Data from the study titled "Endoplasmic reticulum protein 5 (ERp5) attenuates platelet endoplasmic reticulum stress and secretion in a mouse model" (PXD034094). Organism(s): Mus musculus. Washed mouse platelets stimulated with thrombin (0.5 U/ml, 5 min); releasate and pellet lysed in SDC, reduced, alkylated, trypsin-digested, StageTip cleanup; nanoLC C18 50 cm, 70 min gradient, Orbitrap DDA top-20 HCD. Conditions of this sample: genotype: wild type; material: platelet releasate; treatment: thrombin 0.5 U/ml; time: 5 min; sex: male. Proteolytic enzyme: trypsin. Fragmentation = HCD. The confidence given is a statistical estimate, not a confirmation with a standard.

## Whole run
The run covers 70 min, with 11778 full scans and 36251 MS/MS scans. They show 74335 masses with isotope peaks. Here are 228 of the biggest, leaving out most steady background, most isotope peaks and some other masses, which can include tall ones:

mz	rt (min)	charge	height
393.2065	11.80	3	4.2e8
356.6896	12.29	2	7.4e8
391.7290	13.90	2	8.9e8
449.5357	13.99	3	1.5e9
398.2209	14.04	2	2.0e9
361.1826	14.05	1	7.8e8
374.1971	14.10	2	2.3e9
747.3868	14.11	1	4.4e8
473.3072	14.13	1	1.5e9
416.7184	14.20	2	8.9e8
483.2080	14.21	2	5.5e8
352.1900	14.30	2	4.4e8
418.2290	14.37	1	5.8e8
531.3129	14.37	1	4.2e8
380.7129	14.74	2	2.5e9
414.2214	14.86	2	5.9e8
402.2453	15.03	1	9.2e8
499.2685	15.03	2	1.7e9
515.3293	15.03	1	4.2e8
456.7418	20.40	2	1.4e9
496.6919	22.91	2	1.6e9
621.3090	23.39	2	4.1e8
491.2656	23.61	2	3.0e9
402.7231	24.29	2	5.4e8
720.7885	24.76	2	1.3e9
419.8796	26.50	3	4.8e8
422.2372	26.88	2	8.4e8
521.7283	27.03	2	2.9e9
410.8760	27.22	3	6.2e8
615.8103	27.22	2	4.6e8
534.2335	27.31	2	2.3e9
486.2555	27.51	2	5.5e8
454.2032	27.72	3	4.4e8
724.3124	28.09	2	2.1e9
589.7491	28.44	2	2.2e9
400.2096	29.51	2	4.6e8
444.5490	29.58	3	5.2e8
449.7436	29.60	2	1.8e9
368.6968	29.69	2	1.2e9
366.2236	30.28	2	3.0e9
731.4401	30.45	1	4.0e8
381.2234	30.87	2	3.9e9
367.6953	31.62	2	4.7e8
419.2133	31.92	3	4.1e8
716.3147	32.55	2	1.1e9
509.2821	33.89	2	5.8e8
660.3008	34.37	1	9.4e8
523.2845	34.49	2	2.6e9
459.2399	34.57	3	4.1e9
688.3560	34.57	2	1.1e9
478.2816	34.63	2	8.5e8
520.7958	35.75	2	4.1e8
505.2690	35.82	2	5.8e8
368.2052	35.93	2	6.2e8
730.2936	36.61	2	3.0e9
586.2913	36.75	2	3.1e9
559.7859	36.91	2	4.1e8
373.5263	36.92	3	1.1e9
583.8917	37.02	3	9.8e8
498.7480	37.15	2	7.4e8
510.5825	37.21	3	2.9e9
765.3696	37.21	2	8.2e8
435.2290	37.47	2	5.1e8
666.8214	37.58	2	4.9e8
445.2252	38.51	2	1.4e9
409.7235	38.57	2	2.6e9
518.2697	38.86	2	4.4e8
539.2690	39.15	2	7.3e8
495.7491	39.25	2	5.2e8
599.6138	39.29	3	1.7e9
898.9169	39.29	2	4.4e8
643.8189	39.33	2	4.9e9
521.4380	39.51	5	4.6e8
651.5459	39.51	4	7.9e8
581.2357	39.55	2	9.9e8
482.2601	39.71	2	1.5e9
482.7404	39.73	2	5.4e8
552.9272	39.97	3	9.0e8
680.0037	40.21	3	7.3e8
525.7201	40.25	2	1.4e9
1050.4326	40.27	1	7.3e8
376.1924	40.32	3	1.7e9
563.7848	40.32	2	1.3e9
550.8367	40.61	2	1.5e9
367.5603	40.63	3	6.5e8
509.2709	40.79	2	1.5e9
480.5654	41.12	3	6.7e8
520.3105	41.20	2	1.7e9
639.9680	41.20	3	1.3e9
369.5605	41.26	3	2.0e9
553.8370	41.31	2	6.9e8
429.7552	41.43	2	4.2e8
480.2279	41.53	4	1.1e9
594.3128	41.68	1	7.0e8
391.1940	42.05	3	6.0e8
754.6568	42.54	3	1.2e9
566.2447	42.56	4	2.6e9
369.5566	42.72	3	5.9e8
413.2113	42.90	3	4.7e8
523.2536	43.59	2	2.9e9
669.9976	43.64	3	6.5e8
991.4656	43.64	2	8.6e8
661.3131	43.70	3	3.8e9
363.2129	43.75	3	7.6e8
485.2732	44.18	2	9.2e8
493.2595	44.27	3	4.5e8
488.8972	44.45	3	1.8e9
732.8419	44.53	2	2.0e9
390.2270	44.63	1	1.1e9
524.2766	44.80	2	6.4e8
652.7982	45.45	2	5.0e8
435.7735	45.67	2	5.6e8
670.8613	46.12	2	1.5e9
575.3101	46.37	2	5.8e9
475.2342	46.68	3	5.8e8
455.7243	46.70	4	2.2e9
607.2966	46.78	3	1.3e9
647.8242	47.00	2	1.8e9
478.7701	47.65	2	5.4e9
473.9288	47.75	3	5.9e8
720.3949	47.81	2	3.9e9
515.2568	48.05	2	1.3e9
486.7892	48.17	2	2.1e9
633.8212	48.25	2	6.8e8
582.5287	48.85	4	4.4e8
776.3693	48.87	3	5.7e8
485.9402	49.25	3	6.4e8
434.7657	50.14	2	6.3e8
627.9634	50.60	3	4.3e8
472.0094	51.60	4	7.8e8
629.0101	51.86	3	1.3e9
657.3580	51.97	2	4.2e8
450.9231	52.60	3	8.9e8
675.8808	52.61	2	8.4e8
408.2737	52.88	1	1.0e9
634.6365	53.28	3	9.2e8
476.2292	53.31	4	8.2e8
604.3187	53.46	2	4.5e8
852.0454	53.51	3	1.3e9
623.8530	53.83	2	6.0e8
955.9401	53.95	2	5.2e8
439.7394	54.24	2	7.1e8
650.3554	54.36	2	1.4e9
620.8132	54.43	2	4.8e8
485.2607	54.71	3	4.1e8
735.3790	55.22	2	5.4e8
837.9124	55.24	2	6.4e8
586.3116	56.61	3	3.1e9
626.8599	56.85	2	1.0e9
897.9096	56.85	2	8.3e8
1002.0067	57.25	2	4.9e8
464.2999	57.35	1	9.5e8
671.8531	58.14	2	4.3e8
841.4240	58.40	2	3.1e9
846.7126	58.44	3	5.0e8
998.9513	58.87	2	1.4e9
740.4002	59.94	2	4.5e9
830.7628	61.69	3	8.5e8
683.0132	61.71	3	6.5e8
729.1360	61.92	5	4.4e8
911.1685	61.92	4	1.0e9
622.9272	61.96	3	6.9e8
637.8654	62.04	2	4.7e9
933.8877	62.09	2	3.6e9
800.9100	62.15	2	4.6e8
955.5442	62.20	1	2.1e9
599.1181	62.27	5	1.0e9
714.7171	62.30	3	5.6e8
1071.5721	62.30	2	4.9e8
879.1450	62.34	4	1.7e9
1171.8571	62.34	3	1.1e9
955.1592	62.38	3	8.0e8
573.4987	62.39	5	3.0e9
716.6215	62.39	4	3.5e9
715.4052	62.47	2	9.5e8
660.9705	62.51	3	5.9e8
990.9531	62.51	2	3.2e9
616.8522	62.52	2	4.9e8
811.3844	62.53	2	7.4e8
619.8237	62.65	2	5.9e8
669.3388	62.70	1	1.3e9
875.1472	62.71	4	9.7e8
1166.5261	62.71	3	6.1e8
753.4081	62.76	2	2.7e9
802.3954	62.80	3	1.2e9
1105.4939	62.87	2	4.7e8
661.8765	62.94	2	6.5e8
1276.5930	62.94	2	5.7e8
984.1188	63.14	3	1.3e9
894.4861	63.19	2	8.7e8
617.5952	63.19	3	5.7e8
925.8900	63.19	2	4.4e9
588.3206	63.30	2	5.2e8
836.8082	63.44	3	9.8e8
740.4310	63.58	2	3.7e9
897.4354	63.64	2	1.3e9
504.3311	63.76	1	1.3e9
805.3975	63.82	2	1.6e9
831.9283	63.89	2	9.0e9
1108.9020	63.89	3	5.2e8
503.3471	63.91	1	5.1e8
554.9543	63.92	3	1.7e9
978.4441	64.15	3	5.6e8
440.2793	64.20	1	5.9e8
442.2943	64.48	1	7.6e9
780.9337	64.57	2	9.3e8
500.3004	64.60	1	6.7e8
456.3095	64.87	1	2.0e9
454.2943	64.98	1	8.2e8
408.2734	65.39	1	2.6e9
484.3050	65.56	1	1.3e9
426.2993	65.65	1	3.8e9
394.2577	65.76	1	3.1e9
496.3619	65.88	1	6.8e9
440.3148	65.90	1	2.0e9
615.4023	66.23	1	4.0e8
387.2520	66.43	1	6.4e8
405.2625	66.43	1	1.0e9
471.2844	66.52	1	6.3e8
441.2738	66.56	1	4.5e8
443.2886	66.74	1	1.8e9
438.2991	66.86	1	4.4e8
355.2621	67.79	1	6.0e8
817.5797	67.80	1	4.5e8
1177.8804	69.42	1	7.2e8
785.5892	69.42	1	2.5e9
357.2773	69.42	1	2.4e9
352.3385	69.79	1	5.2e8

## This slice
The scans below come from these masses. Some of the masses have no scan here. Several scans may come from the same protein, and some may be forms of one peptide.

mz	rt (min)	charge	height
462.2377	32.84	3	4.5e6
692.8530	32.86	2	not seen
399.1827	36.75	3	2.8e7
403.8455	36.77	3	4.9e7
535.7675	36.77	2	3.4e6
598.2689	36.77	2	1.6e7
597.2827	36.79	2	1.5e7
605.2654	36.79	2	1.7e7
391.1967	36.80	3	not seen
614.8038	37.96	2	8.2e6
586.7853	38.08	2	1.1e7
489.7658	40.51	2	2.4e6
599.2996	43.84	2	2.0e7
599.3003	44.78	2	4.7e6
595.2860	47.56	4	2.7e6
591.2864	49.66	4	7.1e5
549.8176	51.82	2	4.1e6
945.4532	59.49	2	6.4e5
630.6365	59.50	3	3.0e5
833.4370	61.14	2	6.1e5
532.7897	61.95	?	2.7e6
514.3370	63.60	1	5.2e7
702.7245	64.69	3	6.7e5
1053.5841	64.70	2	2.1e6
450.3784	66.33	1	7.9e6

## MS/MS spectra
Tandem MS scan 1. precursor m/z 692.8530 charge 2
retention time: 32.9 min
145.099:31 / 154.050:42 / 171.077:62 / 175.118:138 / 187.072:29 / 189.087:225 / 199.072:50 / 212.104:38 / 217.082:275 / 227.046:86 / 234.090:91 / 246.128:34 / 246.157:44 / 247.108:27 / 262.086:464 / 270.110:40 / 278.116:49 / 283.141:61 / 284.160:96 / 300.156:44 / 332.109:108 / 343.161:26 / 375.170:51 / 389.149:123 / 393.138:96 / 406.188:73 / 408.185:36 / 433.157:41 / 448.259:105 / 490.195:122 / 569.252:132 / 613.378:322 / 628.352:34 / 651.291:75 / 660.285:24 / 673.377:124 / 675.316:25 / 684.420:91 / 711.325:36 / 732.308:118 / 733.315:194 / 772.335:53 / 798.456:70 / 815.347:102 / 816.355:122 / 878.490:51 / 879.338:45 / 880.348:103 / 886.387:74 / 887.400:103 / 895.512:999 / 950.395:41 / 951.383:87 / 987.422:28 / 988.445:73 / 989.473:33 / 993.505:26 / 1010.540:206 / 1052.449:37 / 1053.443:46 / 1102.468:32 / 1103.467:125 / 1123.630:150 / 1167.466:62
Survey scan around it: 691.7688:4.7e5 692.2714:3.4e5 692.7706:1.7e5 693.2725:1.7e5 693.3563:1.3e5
Leading candidate: TC(+57.02)LDPNAPGVK(+57.02)R (likely)
From: Chemokine subfamily B Cys-X-Cys (Ppbp, Q9EQI5), if the peptide is right
Marked peaks:
mz,ion
175.118,y1
212.104,int. PN
234.090,a2
262.086,b2
283.141,int. PNA
375.170,b3
389.149,int. C(+57.02)LD
448.259,y8(2+)
490.195,b4
613.378,y5
684.420,y6
772.335,b7
798.456,y7
878.490,y8-17
895.512,y8
993.505,y9-17
1010.540,y9
1123.630,y10

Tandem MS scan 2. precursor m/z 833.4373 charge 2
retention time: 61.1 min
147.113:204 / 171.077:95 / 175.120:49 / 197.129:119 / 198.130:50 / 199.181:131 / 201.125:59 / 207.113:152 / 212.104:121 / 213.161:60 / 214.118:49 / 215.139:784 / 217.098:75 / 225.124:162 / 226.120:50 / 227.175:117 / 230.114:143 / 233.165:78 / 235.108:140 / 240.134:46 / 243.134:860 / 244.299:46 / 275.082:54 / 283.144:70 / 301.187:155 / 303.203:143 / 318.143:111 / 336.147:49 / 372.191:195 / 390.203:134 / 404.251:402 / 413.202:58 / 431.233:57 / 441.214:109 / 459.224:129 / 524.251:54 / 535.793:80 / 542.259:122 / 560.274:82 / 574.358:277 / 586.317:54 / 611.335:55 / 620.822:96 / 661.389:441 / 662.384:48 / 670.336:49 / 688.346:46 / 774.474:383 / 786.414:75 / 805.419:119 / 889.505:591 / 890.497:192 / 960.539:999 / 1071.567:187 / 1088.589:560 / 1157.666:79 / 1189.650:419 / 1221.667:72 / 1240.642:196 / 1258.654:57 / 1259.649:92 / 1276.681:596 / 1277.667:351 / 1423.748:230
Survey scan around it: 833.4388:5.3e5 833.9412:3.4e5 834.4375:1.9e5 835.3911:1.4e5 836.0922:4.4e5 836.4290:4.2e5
Leading candidate: ELFSTQADLSGITGVK (near certain)
From: Serine protease inhibitor A3B (Serpina3b, Q8BYY9)
Marked peaks:
mz,ion
147.113,y1
201.125,int. LS
207.113,int. FS-28
212.104,int. TQ-18
215.139,a2
217.098,int. FS-18
225.124,b2-18
230.114,int. TQ
235.108,int. FS
243.134,b2
303.203,y3
372.191,b3-18
390.203,b3
404.251,y4
459.224,b4-18
535.793,y11-18(2+)
560.274,b5-18
574.358,y6
586.317,y12-18(2+)
661.389,y7
774.474,y8
889.505,y9
960.539,y10
1071.567,y11-17
1088.589,y11
1189.650,y12
1258.654,y13-18
1259.649,y13-17
1276.681,y13
1423.748,y14

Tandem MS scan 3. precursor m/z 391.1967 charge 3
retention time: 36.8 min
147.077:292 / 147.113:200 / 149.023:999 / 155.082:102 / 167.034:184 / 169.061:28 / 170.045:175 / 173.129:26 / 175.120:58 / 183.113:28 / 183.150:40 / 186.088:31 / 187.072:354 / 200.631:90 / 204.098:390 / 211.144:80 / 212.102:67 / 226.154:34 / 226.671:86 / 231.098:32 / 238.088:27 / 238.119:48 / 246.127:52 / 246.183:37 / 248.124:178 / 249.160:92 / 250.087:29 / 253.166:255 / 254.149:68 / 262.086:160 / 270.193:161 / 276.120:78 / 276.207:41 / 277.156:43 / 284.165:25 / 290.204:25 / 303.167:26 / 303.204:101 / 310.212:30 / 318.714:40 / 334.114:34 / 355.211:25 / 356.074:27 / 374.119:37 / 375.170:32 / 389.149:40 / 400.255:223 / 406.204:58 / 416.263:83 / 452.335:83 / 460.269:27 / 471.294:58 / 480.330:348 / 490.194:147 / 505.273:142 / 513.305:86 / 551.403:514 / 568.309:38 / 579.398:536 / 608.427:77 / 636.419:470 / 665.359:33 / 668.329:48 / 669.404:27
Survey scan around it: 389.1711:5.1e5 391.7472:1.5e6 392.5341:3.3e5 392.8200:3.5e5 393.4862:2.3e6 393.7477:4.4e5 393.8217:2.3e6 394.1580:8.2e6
Leading candidate: TC(+57.02)LDPNAPGVK (very likely)
From: Chemokine subfamily B Cys-X-Cys (Ppbp, Q9EQI5)
Marked peaks:
mz,ion
147.113,y1
200.631,y4(2+)
246.183,y2
262.086,b2
303.204,y3
375.170,b3
400.255,y4
471.294,y5
490.194,b4
568.309,y6-17
665.359,y7-17
Looks chimeric with: IRPLVGQ [z=2] - y1 147.077, y2 204.098, b2 270.193, y3 303.167, b4 480.330, y5 513.305, b5 579.398, b6 636.419, y6 669.404

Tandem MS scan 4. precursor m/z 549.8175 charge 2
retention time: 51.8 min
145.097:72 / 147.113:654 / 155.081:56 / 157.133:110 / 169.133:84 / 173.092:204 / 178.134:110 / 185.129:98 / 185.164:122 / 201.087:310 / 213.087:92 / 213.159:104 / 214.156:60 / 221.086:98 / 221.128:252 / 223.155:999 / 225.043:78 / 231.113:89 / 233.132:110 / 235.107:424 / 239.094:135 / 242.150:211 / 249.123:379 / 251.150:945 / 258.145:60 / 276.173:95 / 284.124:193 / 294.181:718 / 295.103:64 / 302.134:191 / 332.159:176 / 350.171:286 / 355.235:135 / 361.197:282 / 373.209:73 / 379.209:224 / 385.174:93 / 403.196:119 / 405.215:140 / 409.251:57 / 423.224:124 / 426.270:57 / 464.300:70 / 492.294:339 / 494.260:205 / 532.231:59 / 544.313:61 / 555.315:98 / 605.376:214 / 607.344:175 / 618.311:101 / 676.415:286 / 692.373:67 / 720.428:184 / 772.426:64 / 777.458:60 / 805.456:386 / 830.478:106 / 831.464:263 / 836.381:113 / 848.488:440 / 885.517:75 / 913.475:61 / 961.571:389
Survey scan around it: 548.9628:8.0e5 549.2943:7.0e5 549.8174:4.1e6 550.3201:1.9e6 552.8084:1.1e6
Leading candidate: HLQILAEFK (near certain)
From: Serine protease inhibitor A3B (Serpina3b, Q8BYY9) (or a close relative)
Marked peaks:
mz,ion
147.113,y1
157.133,int. LA-28
173.092,int. AE-28
185.129,int. LA
201.087,int. AE
214.156,int. LQ-28
223.155,a2
242.150,int. LQ
251.150,b2
276.173,y2-18
294.181,y2
355.235,int. LQI
361.197,b3-18
379.209,b3
405.215,y3-18
423.224,y3
426.270,int. QILA
464.300,a4
492.294,b4
494.260,y4
605.376,b5
607.344,y5
676.415,b6
720.428,y6
777.458,a7
805.456,b7
830.478,y7-18
831.464,y7-17
848.488,y7
961.571,y8

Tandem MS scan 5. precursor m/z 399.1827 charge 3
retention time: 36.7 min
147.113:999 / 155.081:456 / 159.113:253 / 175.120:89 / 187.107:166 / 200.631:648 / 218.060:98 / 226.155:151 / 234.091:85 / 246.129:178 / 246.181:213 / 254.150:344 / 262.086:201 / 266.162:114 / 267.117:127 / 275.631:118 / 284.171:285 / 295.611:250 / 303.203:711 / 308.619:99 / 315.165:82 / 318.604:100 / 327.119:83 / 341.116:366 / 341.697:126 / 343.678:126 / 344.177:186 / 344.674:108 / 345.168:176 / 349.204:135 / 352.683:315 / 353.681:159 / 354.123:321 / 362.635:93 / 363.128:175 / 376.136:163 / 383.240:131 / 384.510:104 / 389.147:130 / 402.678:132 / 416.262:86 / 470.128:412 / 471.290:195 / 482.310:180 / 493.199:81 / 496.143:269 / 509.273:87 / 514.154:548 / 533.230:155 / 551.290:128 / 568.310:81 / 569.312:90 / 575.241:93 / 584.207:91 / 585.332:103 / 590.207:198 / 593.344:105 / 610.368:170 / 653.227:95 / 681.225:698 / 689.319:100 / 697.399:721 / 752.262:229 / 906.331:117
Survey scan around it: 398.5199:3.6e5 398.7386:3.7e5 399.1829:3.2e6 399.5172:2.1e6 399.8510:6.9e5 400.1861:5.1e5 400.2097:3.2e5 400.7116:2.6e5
Relative to scan 3, the neutral mass is about 23.96 Da heavier. The peaks in common include that scan's b2, y1, y2, y3, y4(2+) and y5. Shifted by that mass: scan 3's b4 to 514.154.
Leading candidate: TC(+57.02)LDPNAPGVK with an aluminium ion in place of three protons (+23.958 Da) (unlocalised) (very likely)
From: Chemokine subfamily B Cys-X-Cys (Ppbp, Q9EQI5)
Marked peaks:
mz,ion
147.113,y1
200.631,y4(2+)
234.091,a2
246.181,y2
254.150,int. PGV
262.086,b2
303.203,y3
341.697,y7(2+)
402.678,y8-17(2+)
471.290,y5
496.143,b4-18
514.154,b4
568.310,y6-17
585.332,y6

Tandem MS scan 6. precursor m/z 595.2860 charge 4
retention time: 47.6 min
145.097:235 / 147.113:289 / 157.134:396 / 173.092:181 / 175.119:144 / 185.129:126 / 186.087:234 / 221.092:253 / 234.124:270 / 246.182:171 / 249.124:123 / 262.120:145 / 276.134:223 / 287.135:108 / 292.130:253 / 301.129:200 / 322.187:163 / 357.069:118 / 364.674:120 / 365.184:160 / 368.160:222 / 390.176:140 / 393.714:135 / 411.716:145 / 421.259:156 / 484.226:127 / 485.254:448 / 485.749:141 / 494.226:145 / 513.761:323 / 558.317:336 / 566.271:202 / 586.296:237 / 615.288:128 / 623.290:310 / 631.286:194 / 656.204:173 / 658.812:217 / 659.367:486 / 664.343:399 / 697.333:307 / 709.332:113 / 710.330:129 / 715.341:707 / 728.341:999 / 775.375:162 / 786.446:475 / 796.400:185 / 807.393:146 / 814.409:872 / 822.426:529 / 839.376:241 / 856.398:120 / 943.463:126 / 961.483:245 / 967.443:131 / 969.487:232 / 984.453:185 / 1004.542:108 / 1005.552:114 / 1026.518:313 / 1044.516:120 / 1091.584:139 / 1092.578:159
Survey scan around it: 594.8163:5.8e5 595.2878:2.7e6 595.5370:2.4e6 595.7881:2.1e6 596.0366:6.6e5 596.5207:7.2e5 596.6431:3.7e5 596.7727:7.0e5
Leading candidate: ALYHTEVFTANFQQPHEAM(+15.99)K (near certain)
From: Serine protease inhibitor A3B (Serpina3b, Q8BYY9)
Marked peaks:
mz,ion
145.097,int. TA-28
147.113,y1
157.134,a2
173.092,int. TA
185.129,b2
186.087,int. AN
234.124,b4-18(2+)
249.124,int. FT
262.120,int. NF
276.134,int. FQ
287.135,int. TAN
301.129,int. YH
364.674,y6(2+)
365.184,y3
390.176,int. NFQ
484.226,y8-17(2+)
485.254,b4
494.226,y4
566.271,y9(2+)
586.296,b5
623.290,y10(2+)
631.286,y5
658.812,y11(2+)
664.343,y6-64
697.333,b6-18
709.332,y12(2+)
710.330,y6-18
715.341,b6
728.341,y6
796.400,b7-18
814.409,b7
839.376,y7-17
856.398,y7
943.463,b8-18
961.483,b8
967.443,y8-17
984.453,y8
1044.516,b9-18
Looks chimeric with: YGFYTHVFR [z=2] - y1 175.119, b2 221.092, y2 322.187, b3 368.160, y3 421.259, y4 558.317, y5 659.367, y6 822.426, y8 1026.518

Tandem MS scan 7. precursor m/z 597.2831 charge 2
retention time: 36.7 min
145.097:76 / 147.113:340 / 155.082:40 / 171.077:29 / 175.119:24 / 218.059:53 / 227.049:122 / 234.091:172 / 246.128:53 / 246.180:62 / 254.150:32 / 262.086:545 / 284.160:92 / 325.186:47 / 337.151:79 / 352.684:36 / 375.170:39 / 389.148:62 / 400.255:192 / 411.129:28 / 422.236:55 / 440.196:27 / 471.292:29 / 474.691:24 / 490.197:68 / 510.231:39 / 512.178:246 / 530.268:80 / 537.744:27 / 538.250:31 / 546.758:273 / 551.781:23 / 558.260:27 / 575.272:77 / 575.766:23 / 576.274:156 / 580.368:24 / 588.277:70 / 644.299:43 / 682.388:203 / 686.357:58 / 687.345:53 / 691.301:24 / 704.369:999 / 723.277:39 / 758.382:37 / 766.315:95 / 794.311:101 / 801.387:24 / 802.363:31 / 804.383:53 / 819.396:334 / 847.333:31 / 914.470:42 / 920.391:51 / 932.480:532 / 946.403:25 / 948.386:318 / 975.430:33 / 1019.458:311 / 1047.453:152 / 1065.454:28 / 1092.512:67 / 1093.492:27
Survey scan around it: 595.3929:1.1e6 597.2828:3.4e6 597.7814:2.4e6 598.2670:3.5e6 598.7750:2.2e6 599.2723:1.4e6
Compared with scan 3, this peptide measures about 21.98 Da heavier. Recurring here: scan 3's b2, b3, y1, y2, y4 and y5. Shifted by that mass: that scan's b4 to 512.178.
Leading candidate: TC(+57.02)LDPNAPGVK plus a sodium ion in place of a proton (+21.982 Da), site not determined (very likely)
From: Chemokine subfamily B Cys-X-Cys (Ppbp, Q9EQI5)
Marked peaks:
mz,ion
147.113,y1
155.082,int. PG
234.091,a2
246.180,y2
254.150,int. PGV
262.086,b2
325.186,int. APGV
375.170,b3
400.255,y4
411.129,int. C(+57.02)LD(+21.98)
471.292,y5
512.178,b4
538.250,y10-17(2+)
546.758,y10(2+)
588.277,prec-18(2+)
682.388,y7
723.277,b6
766.315,a7
794.311,b7
801.387,y8-18
802.363,y8-17
819.396,y8
914.470,y9-18
920.391,a9
932.480,y9
948.386,b9
1019.458,a10
1047.453,b10
1092.512,y10

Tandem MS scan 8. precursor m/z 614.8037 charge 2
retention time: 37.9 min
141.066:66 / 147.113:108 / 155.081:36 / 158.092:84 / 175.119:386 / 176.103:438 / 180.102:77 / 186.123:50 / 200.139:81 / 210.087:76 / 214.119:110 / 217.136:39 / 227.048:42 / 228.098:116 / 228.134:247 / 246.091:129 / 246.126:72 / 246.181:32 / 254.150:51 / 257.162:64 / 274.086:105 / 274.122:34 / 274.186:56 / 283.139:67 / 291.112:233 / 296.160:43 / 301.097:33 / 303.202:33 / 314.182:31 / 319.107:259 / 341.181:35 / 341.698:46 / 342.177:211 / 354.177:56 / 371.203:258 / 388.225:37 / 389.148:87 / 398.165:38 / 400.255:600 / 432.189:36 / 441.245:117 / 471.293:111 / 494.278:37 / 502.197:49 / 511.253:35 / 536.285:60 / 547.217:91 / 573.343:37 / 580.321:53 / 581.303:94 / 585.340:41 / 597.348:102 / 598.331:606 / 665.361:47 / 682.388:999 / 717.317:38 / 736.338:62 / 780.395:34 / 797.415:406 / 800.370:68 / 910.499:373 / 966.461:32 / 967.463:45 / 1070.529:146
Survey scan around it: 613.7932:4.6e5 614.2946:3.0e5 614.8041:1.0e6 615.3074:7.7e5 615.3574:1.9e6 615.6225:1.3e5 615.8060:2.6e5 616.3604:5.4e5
Against scan 3, the neutral mass is about 57.02 Da heavier. Shared peaks include that scan's y1, y2, y3, y4 and y5. Moved by the same mass: scan 3's b2 to 319.107, b3 to 432.189, b4 to 547.217.
Leading candidate: (+57.02)-TC(+57.02)LDPNAPGVK (very likely)
From: Chemokine subfamily B Cys-X-Cys (Ppbp, Q9EQI5)
Marked peaks:
mz,ion
147.113,y1
155.081,int. PG
246.126,int. C(+57.02)L-28
246.181,y2
254.150,int. PGV
274.122,int. C(+57.02)L
283.139,int. PNA
291.112,a2
301.097,b2-18
303.202,y3
319.107,b2
341.698,y7(2+)
389.148,int. C(+57.02)LD
398.165,int. DPNA
400.255,y4
432.189,b3
471.293,y5
536.285,int. PNAPGV
547.217,b4
585.340,y6
665.361,y7-17
682.388,y7
780.395,y8-17
797.415,y8
910.499,y9
1070.529,y10

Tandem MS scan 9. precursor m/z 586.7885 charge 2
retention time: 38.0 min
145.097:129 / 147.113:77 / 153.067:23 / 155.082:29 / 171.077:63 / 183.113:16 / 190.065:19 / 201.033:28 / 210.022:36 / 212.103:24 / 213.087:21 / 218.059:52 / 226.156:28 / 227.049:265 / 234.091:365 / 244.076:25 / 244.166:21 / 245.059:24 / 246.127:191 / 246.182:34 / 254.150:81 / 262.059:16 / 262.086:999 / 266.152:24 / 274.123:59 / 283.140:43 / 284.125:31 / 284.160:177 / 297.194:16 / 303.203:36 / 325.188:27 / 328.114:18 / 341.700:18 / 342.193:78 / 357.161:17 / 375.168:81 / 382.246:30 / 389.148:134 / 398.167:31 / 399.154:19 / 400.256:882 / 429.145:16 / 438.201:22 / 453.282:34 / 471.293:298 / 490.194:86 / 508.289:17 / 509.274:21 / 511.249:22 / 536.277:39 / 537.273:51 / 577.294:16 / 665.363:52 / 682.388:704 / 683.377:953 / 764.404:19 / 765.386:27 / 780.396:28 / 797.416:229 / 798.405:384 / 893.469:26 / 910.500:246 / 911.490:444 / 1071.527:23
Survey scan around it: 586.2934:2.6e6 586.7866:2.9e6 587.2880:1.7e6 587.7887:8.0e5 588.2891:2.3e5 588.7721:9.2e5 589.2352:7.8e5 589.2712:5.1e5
Relative to scan 3, the neutral mass is about 0.99 Da heavier. Recurring here: that scan's b2, b3, b4, y1, y2, y3, y4 and y5.
Leading candidate: TC(+57.02)LDPN(+0.98)APGVK (very likely)
From: Chemokine subfamily B Cys-X-Cys (Ppbp, Q9EQI5)
Marked peaks:
mz,ion
147.113,y1
155.082,int. PG
213.087,int. DP
234.091,a2
244.076,b2-18
246.127,int. C(+57.02)L-28
246.182,y2
254.150,int. PGV
262.086,b2
274.123,int. C(+57.02)L
284.125,int. PN(+0.98)A
303.203,y3
325.188,int. APGV
328.114,int. DPN(+0.98)
342.193,y7(2+)
357.161,b3-18
375.168,b3
382.246,y4-18
389.148,int. C(+57.02)LD
399.154,int. DPN(+0.98)A
400.256,y4
438.201,int. PN(+0.98)APG
471.293,y5
490.194,b4
683.377,y7
780.396,y8-18
798.405,y8
893.469,y9-18
911.490,y9
1071.527,y10

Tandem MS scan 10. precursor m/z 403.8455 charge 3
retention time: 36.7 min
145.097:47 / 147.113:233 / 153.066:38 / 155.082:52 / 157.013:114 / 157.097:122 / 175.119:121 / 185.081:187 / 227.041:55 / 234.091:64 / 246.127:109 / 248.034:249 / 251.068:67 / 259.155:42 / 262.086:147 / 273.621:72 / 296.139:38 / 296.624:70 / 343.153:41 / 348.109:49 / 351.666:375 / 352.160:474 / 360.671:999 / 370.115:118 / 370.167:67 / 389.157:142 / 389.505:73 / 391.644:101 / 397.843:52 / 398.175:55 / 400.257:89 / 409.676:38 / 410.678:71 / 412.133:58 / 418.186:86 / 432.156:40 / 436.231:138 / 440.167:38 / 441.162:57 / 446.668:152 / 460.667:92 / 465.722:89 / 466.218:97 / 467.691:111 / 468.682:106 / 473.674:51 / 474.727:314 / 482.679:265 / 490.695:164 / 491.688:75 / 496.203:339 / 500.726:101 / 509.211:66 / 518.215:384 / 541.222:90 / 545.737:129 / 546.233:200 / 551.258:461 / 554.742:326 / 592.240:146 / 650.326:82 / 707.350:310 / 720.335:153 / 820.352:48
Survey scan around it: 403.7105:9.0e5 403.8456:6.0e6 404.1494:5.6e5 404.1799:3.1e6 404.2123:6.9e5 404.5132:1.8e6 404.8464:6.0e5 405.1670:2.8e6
Leading candidate: no reliable match

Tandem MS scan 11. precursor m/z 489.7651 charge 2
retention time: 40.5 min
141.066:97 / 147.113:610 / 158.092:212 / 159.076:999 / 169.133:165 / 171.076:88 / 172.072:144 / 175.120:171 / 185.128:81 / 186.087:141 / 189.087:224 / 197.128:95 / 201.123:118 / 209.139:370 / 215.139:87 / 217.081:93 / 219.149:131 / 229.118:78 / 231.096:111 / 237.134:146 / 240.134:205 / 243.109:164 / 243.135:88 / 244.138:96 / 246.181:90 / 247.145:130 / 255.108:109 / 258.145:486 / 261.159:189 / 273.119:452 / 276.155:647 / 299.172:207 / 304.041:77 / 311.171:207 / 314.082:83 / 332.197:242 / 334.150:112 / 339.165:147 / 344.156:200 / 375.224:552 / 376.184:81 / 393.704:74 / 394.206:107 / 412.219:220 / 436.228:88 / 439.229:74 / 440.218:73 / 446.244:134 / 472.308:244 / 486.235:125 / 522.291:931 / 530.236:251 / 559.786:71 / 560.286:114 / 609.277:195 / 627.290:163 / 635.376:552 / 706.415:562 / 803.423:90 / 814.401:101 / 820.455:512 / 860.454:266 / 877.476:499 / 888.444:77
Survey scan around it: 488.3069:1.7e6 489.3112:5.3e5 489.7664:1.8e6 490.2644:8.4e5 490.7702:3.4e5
Leading candidate: TGNALFVEK (near certain)
From: Serine protease inhibitor A3B (Serpina3b, Q8BYY9)
Marked peaks:
mz,ion
141.066,b2-18
147.113,y1
158.092,int. NA-28
159.076,b2
172.072,int. GN
185.128,int. AL
186.087,int. NA
201.123,int. VE-28
219.149,int. FV-28
229.118,int. VE
243.109,int. GNA
247.145,int. FV
255.108,b3-18
258.145,y2-18
261.159,int. LF
273.119,b3
276.155,y2
299.172,int. NAL
332.197,int. ALF
344.156,b4
375.224,y3
376.184,int. FVE
439.229,b5-18
440.218,b5-17
522.291,y4
635.376,y5
706.415,y6
803.423,y7-17
814.401,b8-18
820.455,y7
860.454,y8-17
877.476,y8

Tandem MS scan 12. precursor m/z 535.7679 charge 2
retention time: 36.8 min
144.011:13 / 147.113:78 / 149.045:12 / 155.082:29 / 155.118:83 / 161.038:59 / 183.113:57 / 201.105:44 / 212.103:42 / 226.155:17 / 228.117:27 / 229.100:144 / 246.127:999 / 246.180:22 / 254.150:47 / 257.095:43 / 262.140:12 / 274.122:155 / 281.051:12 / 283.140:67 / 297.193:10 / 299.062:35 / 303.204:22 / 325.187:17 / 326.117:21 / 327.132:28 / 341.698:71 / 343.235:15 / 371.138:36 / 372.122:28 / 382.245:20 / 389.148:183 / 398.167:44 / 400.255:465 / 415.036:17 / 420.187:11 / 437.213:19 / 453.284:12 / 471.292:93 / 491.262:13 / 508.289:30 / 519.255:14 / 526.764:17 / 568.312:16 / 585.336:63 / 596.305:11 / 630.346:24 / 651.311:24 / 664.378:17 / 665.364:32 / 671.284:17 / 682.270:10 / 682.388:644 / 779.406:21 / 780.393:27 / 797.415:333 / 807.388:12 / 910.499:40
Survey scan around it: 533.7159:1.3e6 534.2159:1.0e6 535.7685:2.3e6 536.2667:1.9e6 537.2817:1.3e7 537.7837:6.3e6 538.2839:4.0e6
Against scan 3, this peptide measures about 101.05 Da lighter. Shared peaks include that scan's y1, y2, y3, y4 and y5. Shifted by that mass: scan 3's b3 to 274.122 (b2 here), b4 to 389.148 (b3 here).
Leading candidate: C(+57.02)LDPNAPGVK (near certain)
From: Chemokine subfamily B Cys-X-Cys (Ppbp, Q9EQI5)
Marked peaks:
mz,ion
147.113,y1
155.082,int. PG
212.103,int. PN
246.127,a2
246.180,y2
254.150,int. PGV
274.122,b2
283.140,int. PNA
303.204,y3
325.187,int. APGV
327.132,int. DPN
341.698,y7(2+)
371.138,b3-18
382.245,y4-18
389.148,b3
398.167,int. DPNA
400.255,y4
437.213,int. PNAPG
471.292,y5
526.764,prec-18(2+)
568.312,y6-17
585.336,y6
665.364,y7-17
671.284,b6
682.388,y7
779.406,y8-18
780.393,y8-17
797.415,y8
910.499,y9

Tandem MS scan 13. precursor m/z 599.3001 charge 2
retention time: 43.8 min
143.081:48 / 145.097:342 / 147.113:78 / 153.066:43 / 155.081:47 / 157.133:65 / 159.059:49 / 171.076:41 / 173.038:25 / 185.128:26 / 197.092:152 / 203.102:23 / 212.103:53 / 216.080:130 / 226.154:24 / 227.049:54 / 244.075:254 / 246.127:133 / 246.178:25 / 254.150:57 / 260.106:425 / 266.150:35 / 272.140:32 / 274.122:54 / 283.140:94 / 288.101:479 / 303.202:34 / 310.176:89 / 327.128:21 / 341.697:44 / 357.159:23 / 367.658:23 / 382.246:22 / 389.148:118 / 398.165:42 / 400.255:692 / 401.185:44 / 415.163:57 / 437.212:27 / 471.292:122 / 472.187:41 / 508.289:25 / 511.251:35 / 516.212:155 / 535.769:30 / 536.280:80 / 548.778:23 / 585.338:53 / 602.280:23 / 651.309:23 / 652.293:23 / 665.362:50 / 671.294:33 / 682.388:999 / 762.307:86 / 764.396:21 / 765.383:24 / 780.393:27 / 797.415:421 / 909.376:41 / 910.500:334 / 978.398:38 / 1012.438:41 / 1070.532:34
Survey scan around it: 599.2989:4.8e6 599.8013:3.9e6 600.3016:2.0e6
Compared with scan 3, the neutral mass is about 26.02 Da heavier. Shared peaks include that scan's y1, y2, y3, y4 and y5. Shifted by that mass: scan 3's b2 to 288.101, b3 to 401.185, b4 to 516.212.
Leading candidate: (+26.02)-TC(+57.02)LDPNAPGVK (very likely)
From: Chemokine subfamily B Cys-X-Cys (Ppbp, Q9EQI5)
Marked peaks:
mz,ion
147.113,y1
155.081,int. PG
212.103,int. PN
246.127,int. C(+57.02)L-28
246.178,y2
254.150,int. PGV
260.106,a2
274.122,int. C(+57.02)L
283.140,int. PNA
288.101,b2
303.202,y3
327.128,int. DPN
341.697,y7(2+)
382.246,y4-18
389.148,int. C(+57.02)LD
398.165,int. DPNA
400.255,y4
401.185,b3
437.212,int. PNAPG
471.292,y5
516.212,b4
535.769,y10(2+)
536.280,int. PNAPGV
585.338,y6
665.362,y7-17
682.388,y7
780.393,y8-17
797.415,y8
910.500,y9
1070.532,y10

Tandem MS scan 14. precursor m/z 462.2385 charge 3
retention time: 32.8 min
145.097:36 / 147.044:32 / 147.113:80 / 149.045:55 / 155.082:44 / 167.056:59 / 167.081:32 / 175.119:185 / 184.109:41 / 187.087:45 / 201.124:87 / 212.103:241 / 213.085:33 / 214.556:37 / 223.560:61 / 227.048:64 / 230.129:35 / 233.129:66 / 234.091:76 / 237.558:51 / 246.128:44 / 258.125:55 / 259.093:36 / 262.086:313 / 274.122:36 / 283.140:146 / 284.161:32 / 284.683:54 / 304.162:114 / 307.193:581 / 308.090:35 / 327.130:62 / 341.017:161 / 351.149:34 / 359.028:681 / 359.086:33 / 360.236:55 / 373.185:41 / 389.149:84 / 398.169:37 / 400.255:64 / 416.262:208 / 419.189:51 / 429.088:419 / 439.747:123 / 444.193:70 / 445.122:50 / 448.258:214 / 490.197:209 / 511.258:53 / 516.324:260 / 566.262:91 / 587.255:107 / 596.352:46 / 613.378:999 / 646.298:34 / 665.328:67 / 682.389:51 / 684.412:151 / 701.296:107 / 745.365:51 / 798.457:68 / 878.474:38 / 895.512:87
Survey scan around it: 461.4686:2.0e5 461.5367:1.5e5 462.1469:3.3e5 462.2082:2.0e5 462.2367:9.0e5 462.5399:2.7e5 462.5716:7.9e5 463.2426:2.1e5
Against scan 3, this peptide measures about 213.13 Da heavier. The peaks in common include that scan's b2 and b4. Moved by the same mass, divided by the ion's charge: that scan's y1 to 360.236 (y2 here), y3 to 516.324 (y4 here), y4 to 613.378 (y5 here), y4(2+) to 307.193 (y5(2+) here), y5 to 684.412 (y6 here).
Leading candidate: TC(+57.02)LDPNAPGVK(+57.02)R (very likely)
From: Chemokine subfamily B Cys-X-Cys (Ppbp, Q9EQI5)
Marked peaks:
mz,ion
155.082,int. PG
175.119,y1
184.109,int. PN-28
212.103,int. PN
213.085,int. DP
234.091,a2
246.128,int. C(+57.02)L-28
262.086,b2
274.122,int. C(+57.02)L
283.140,int. PNA
307.193,y5(2+)
327.130,int. DPN
360.236,y2
389.149,int. C(+57.02)LD
398.169,int. DPNA
439.747,y8-17(2+)
448.258,y8(2+)
490.197,b4
516.324,y4
587.255,b5
596.352,y5-17
613.378,y5
684.412,y6
701.296,b6
798.457,y7
895.512,y8

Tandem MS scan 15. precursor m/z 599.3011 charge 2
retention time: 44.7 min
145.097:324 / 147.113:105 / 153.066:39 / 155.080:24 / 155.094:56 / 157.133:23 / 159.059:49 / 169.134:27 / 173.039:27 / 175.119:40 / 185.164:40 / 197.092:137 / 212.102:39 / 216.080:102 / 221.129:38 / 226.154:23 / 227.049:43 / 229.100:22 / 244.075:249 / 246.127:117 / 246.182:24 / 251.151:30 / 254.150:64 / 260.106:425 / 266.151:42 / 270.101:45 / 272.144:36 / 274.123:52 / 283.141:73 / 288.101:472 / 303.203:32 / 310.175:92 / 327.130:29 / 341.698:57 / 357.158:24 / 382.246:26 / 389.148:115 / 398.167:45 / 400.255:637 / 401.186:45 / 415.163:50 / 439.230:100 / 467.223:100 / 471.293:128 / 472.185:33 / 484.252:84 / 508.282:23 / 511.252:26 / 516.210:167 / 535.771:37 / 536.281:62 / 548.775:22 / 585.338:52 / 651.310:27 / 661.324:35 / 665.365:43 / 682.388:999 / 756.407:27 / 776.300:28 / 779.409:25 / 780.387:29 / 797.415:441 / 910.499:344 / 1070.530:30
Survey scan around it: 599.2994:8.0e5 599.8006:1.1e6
Same precursor as scan 13. The peaks in common include scan 13's y5, y6, y7, y7(2+), y8, y9, y10 and y10(2+).
Leading candidate: (+26.02)-TC(+57.02)LDPNAPGVK (very likely)
From: Chemokine subfamily B Cys-X-Cys (Ppbp, Q9EQI5)
Marked peaks:
mz,ion
147.113,y1
155.080,int. PG
212.102,int. PN
246.127,int. C(+57.02)L-28
246.182,y2
254.150,int. PGV
260.106,a2
274.123,int. C(+57.02)L
283.141,int. PNA
288.101,b2
303.203,y3
327.130,int. DPN
341.698,y7(2+)
382.246,y4-18
389.148,int. C(+57.02)LD
398.167,int. DPNA
400.255,y4
401.186,b3
471.293,y5
516.210,b4
535.771,y10(2+)
536.281,int. PNAPGV
585.338,y6
665.365,y7-17
682.388,y7
779.409,y8-18
780.387,y8-17
797.415,y8
910.499,y9
1070.530,y10

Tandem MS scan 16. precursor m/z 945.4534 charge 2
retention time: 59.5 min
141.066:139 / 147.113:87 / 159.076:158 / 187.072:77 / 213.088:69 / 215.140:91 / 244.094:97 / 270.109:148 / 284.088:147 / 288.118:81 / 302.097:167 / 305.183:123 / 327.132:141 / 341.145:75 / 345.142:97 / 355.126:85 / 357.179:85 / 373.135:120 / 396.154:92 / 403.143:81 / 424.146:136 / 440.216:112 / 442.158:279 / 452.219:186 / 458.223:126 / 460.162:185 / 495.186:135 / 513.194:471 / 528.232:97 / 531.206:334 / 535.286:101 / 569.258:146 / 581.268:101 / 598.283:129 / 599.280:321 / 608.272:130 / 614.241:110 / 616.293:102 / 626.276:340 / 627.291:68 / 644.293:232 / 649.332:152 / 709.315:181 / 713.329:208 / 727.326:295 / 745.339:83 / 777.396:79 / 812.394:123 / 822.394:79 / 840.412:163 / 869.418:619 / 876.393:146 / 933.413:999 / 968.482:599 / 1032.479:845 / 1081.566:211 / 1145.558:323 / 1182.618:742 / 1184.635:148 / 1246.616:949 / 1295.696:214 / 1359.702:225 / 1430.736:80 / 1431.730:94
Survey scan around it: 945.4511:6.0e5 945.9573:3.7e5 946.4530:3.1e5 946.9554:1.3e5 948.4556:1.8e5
Leading candidate: GTEGDAITIVGYNFM(+15.99)SAK (near certain)
From: Serine protease inhibitor A3B (Serpina3b, Q8BYY9)
Marked peaks:
mz,ion
141.066,b2-18
147.113,y1
159.076,b2
187.072,int. EG
215.140,int. IT
244.094,int. GDA
270.109,b3-18
284.088,int. EGD-18
288.118,b3
302.097,int. EGD
305.183,y3
327.132,b4-18
345.142,b4
357.179,int. GDAI
373.135,int. EGDA
403.143,int. TEGD
442.158,b5-18
452.219,y4
460.162,b5
513.194,b6-18
531.206,b6
535.286,y5-64
581.268,y5-18
599.280,y5
616.293,a7
626.276,b7-18
644.293,b7
649.332,y6-64
713.329,y6
727.326,b8-18
745.339,b8
812.394,y7-64
840.412,b9-18
869.418,y8-64
876.393,y7
933.413,y8
968.482,y9-64
1032.479,y9
1081.566,y10-64
1145.558,y10
1182.618,y11-64
1246.616,y11
1295.696,y12-64
1359.702,y12
1430.736,y13
1431.730,y13 isotope

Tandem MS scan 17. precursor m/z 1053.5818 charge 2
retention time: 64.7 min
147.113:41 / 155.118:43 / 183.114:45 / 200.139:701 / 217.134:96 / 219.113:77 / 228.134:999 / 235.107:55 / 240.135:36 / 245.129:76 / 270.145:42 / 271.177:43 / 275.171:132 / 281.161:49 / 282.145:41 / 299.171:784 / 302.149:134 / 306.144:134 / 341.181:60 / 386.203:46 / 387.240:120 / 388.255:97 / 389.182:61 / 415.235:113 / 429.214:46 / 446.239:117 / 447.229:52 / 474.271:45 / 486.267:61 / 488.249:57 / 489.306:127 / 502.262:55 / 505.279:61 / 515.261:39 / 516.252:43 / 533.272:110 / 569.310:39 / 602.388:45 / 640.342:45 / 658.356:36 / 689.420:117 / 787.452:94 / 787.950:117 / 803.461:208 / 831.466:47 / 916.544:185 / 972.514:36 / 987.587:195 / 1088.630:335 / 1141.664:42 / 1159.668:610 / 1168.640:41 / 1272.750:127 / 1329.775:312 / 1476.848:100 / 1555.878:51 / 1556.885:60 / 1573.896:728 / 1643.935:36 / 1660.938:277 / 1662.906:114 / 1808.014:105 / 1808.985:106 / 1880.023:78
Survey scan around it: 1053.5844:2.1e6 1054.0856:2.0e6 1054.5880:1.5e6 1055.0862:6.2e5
Leading candidate: NIAFSPFGIATALNSLTLGAK (near certain)
From: Serine protease inhibitor A3B (Serpina3b, Q8BYY9)
Marked peaks:
mz,ion
147.113,y1
200.139,a2
217.134,int. PF-28
219.113,int. AF
228.134,b2
235.107,int. FS
245.129,int. PF
271.177,a3
275.171,y3
281.161,b3-18
282.145,b3-17
299.171,b3
302.149,int. PFG
306.144,int. AFS
386.203,int. ALNS
388.255,y4
389.182,int. SPFG
415.235,int. PFGI
429.214,b4-17
446.239,b4
486.267,int. PFGIA
489.306,y5
505.279,a5
515.261,b5-18
533.272,b5
602.388,y6
689.420,y7
787.452,y16(2+)
787.950,y16(2+) isotope
803.461,y8
916.544,y9
987.587,y10
1088.630,y11
1141.664,y12-18
1159.668,y12
1272.750,y13
1329.775,y14
1476.848,y15
1555.878,y16-18
1556.885,y16-17
1573.896,y16
1660.938,y17
1808.014,y18

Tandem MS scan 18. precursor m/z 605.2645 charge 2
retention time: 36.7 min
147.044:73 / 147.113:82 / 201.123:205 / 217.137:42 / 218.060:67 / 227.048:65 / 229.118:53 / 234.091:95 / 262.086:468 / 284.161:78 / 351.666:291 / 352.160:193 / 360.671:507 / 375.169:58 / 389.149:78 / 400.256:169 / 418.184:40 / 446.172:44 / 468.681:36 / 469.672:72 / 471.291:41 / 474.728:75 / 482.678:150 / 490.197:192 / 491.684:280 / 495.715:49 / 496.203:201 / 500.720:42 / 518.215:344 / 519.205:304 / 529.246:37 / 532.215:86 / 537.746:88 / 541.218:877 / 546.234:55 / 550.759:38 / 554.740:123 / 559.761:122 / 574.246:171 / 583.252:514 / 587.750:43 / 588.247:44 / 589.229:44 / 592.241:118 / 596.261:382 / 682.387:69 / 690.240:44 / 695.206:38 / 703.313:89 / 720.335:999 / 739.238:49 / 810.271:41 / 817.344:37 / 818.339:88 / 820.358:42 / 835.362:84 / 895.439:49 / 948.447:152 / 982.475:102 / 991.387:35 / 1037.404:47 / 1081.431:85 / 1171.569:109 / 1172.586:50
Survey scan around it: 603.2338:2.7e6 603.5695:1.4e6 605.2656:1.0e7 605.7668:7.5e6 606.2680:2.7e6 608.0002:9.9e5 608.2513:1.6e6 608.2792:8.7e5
Leading candidate: no reliable match

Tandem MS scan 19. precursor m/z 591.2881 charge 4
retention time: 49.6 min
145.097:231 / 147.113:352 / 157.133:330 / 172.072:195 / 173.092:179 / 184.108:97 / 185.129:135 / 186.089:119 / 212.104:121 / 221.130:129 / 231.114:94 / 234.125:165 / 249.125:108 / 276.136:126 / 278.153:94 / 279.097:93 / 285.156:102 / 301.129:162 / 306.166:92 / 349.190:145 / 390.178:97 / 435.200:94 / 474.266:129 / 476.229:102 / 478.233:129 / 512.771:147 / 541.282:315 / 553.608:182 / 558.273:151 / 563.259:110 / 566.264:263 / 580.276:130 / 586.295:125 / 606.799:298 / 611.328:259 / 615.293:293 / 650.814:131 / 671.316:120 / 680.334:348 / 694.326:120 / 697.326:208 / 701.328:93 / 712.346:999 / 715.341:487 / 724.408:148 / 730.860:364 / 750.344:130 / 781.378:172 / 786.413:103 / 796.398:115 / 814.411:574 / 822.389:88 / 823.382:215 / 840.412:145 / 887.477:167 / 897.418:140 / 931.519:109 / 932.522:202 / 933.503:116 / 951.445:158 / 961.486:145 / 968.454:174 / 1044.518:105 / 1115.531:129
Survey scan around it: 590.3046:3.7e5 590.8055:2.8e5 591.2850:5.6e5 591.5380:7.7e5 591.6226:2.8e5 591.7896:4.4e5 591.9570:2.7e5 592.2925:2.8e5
Compared with scan 6, the neutral mass is about 15.99 Da lighter. The peaks in common include scan 6's b2, b5, b6, b7, b8 and y1. Shifted by that mass: that scan's y3 to 349.190, y4 to 478.233, y5 to 615.293, y6 to 712.346, y7 to 840.412.
Leading candidate: ALYHTEVFTANFQQPHEAMK (near certain)
From: Serine protease inhibitor A3B (Serpina3b, Q8BYY9)
Marked peaks:
mz,ion
145.097,int. TA-28
147.113,y1
157.133,a2
173.092,int. TA
185.129,b2
186.089,int. AN
221.130,int. FT-28
231.114,int. FT-18
234.125,b4-18(2+)
249.125,int. FT
276.136,int. FQ
278.153,y2
301.129,int. YH
349.190,y3
390.178,int. NFQ
435.200,int. PHEA
476.229,y8-17(2+)
478.233,y4
558.273,y9(2+)
586.295,b5
615.293,y5
650.814,y11(2+)
697.326,b6-18
701.328,y12(2+)
712.346,y6
715.341,b6
786.413,a7
796.398,b7-18
814.411,b7
822.389,y7-18
823.382,y7-17
840.412,y7
951.445,y8-17
961.486,b8
968.454,y8
1044.518,b9-18
1115.531,y9

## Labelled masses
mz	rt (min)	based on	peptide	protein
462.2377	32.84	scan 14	TC(+57.02)LDPNAPGVK(+57.02)R	Ppbp
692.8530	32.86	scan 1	TC(+57.02)LDPNAPGVK(+57.02)R (uncertain)	Ppbp, if the peptide is right
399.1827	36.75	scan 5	TC(+57.02)LDPNAPGVK + an aluminium ion in place of three protons (+23.958 Da) (site open)	Ppbp
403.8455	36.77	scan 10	not assigned	-
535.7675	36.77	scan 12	C(+57.02)LDPNAPGVK	Ppbp
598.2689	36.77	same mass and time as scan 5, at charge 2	TC(+57.02)LDPNAPGVK with an aluminium ion in place of three protons (+23.958 Da); the site is not settled	Ppbp
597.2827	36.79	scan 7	TC(+57.02)LDPNAPGVK with a sodium ion in place of a proton (+21.982 Da); the site is not settled	Ppbp
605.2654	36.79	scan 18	not assigned	-
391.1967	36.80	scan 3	TC(+57.02)LDPNAPGVK	Ppbp
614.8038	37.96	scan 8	(+57.02)-TC(+57.02)LDPNAPGVK	Ppbp
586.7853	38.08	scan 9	TC(+57.02)LDPN(+0.98)APGVK	Ppbp
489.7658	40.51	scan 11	TGNALFVEK	Serpina3b
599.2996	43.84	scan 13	(+26.02)-TC(+57.02)LDPNAPGVK	Ppbp
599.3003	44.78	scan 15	(+26.02)-TC(+57.02)LDPNAPGVK	Ppbp
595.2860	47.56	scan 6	ALYHTEVFTANFQQPHEAM(+15.99)K	Serpina3b
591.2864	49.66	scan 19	ALYHTEVFTANFQQPHEAMK	Serpina3b
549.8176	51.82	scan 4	HLQILAEFK	Serpina3b (or a close relative)
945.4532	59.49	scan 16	GTEGDAITIVGYNFM(+15.99)SAK	Serpina3b
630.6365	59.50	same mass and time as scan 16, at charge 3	GTEGDAITIVGYNFM(+15.99)SAK	Serpina3b
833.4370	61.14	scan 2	ELFSTQADLSGITGVK	Serpina3b
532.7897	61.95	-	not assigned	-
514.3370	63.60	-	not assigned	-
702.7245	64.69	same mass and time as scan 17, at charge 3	NIAFSPFGIATALNSLTLGAK	Serpina3b
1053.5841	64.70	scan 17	NIAFSPFGIATALNSLTLGAK	Serpina3b
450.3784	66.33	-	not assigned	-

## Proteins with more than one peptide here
- Scans 2, 4, 6, 11, 16, 17 and 19: 6 peptides of Serine protease inhibitor A3B (Serpina3b, Q8BYY9). These scans cover residues 70-90, 135-152, 157-176, 333-348 and 367-384 of its 420 residues. 1 of the peptides could also come from a close relative.
- Scans 3, 5, 7, 8, 9, 12, 13, 14 and 15: 3 peptides of Chemokine subfamily B Cys-X-Cys (Ppbp, Q9EQI5). These scans cover residues 93-104 of its 113 residues. Scan 1 may belong here too.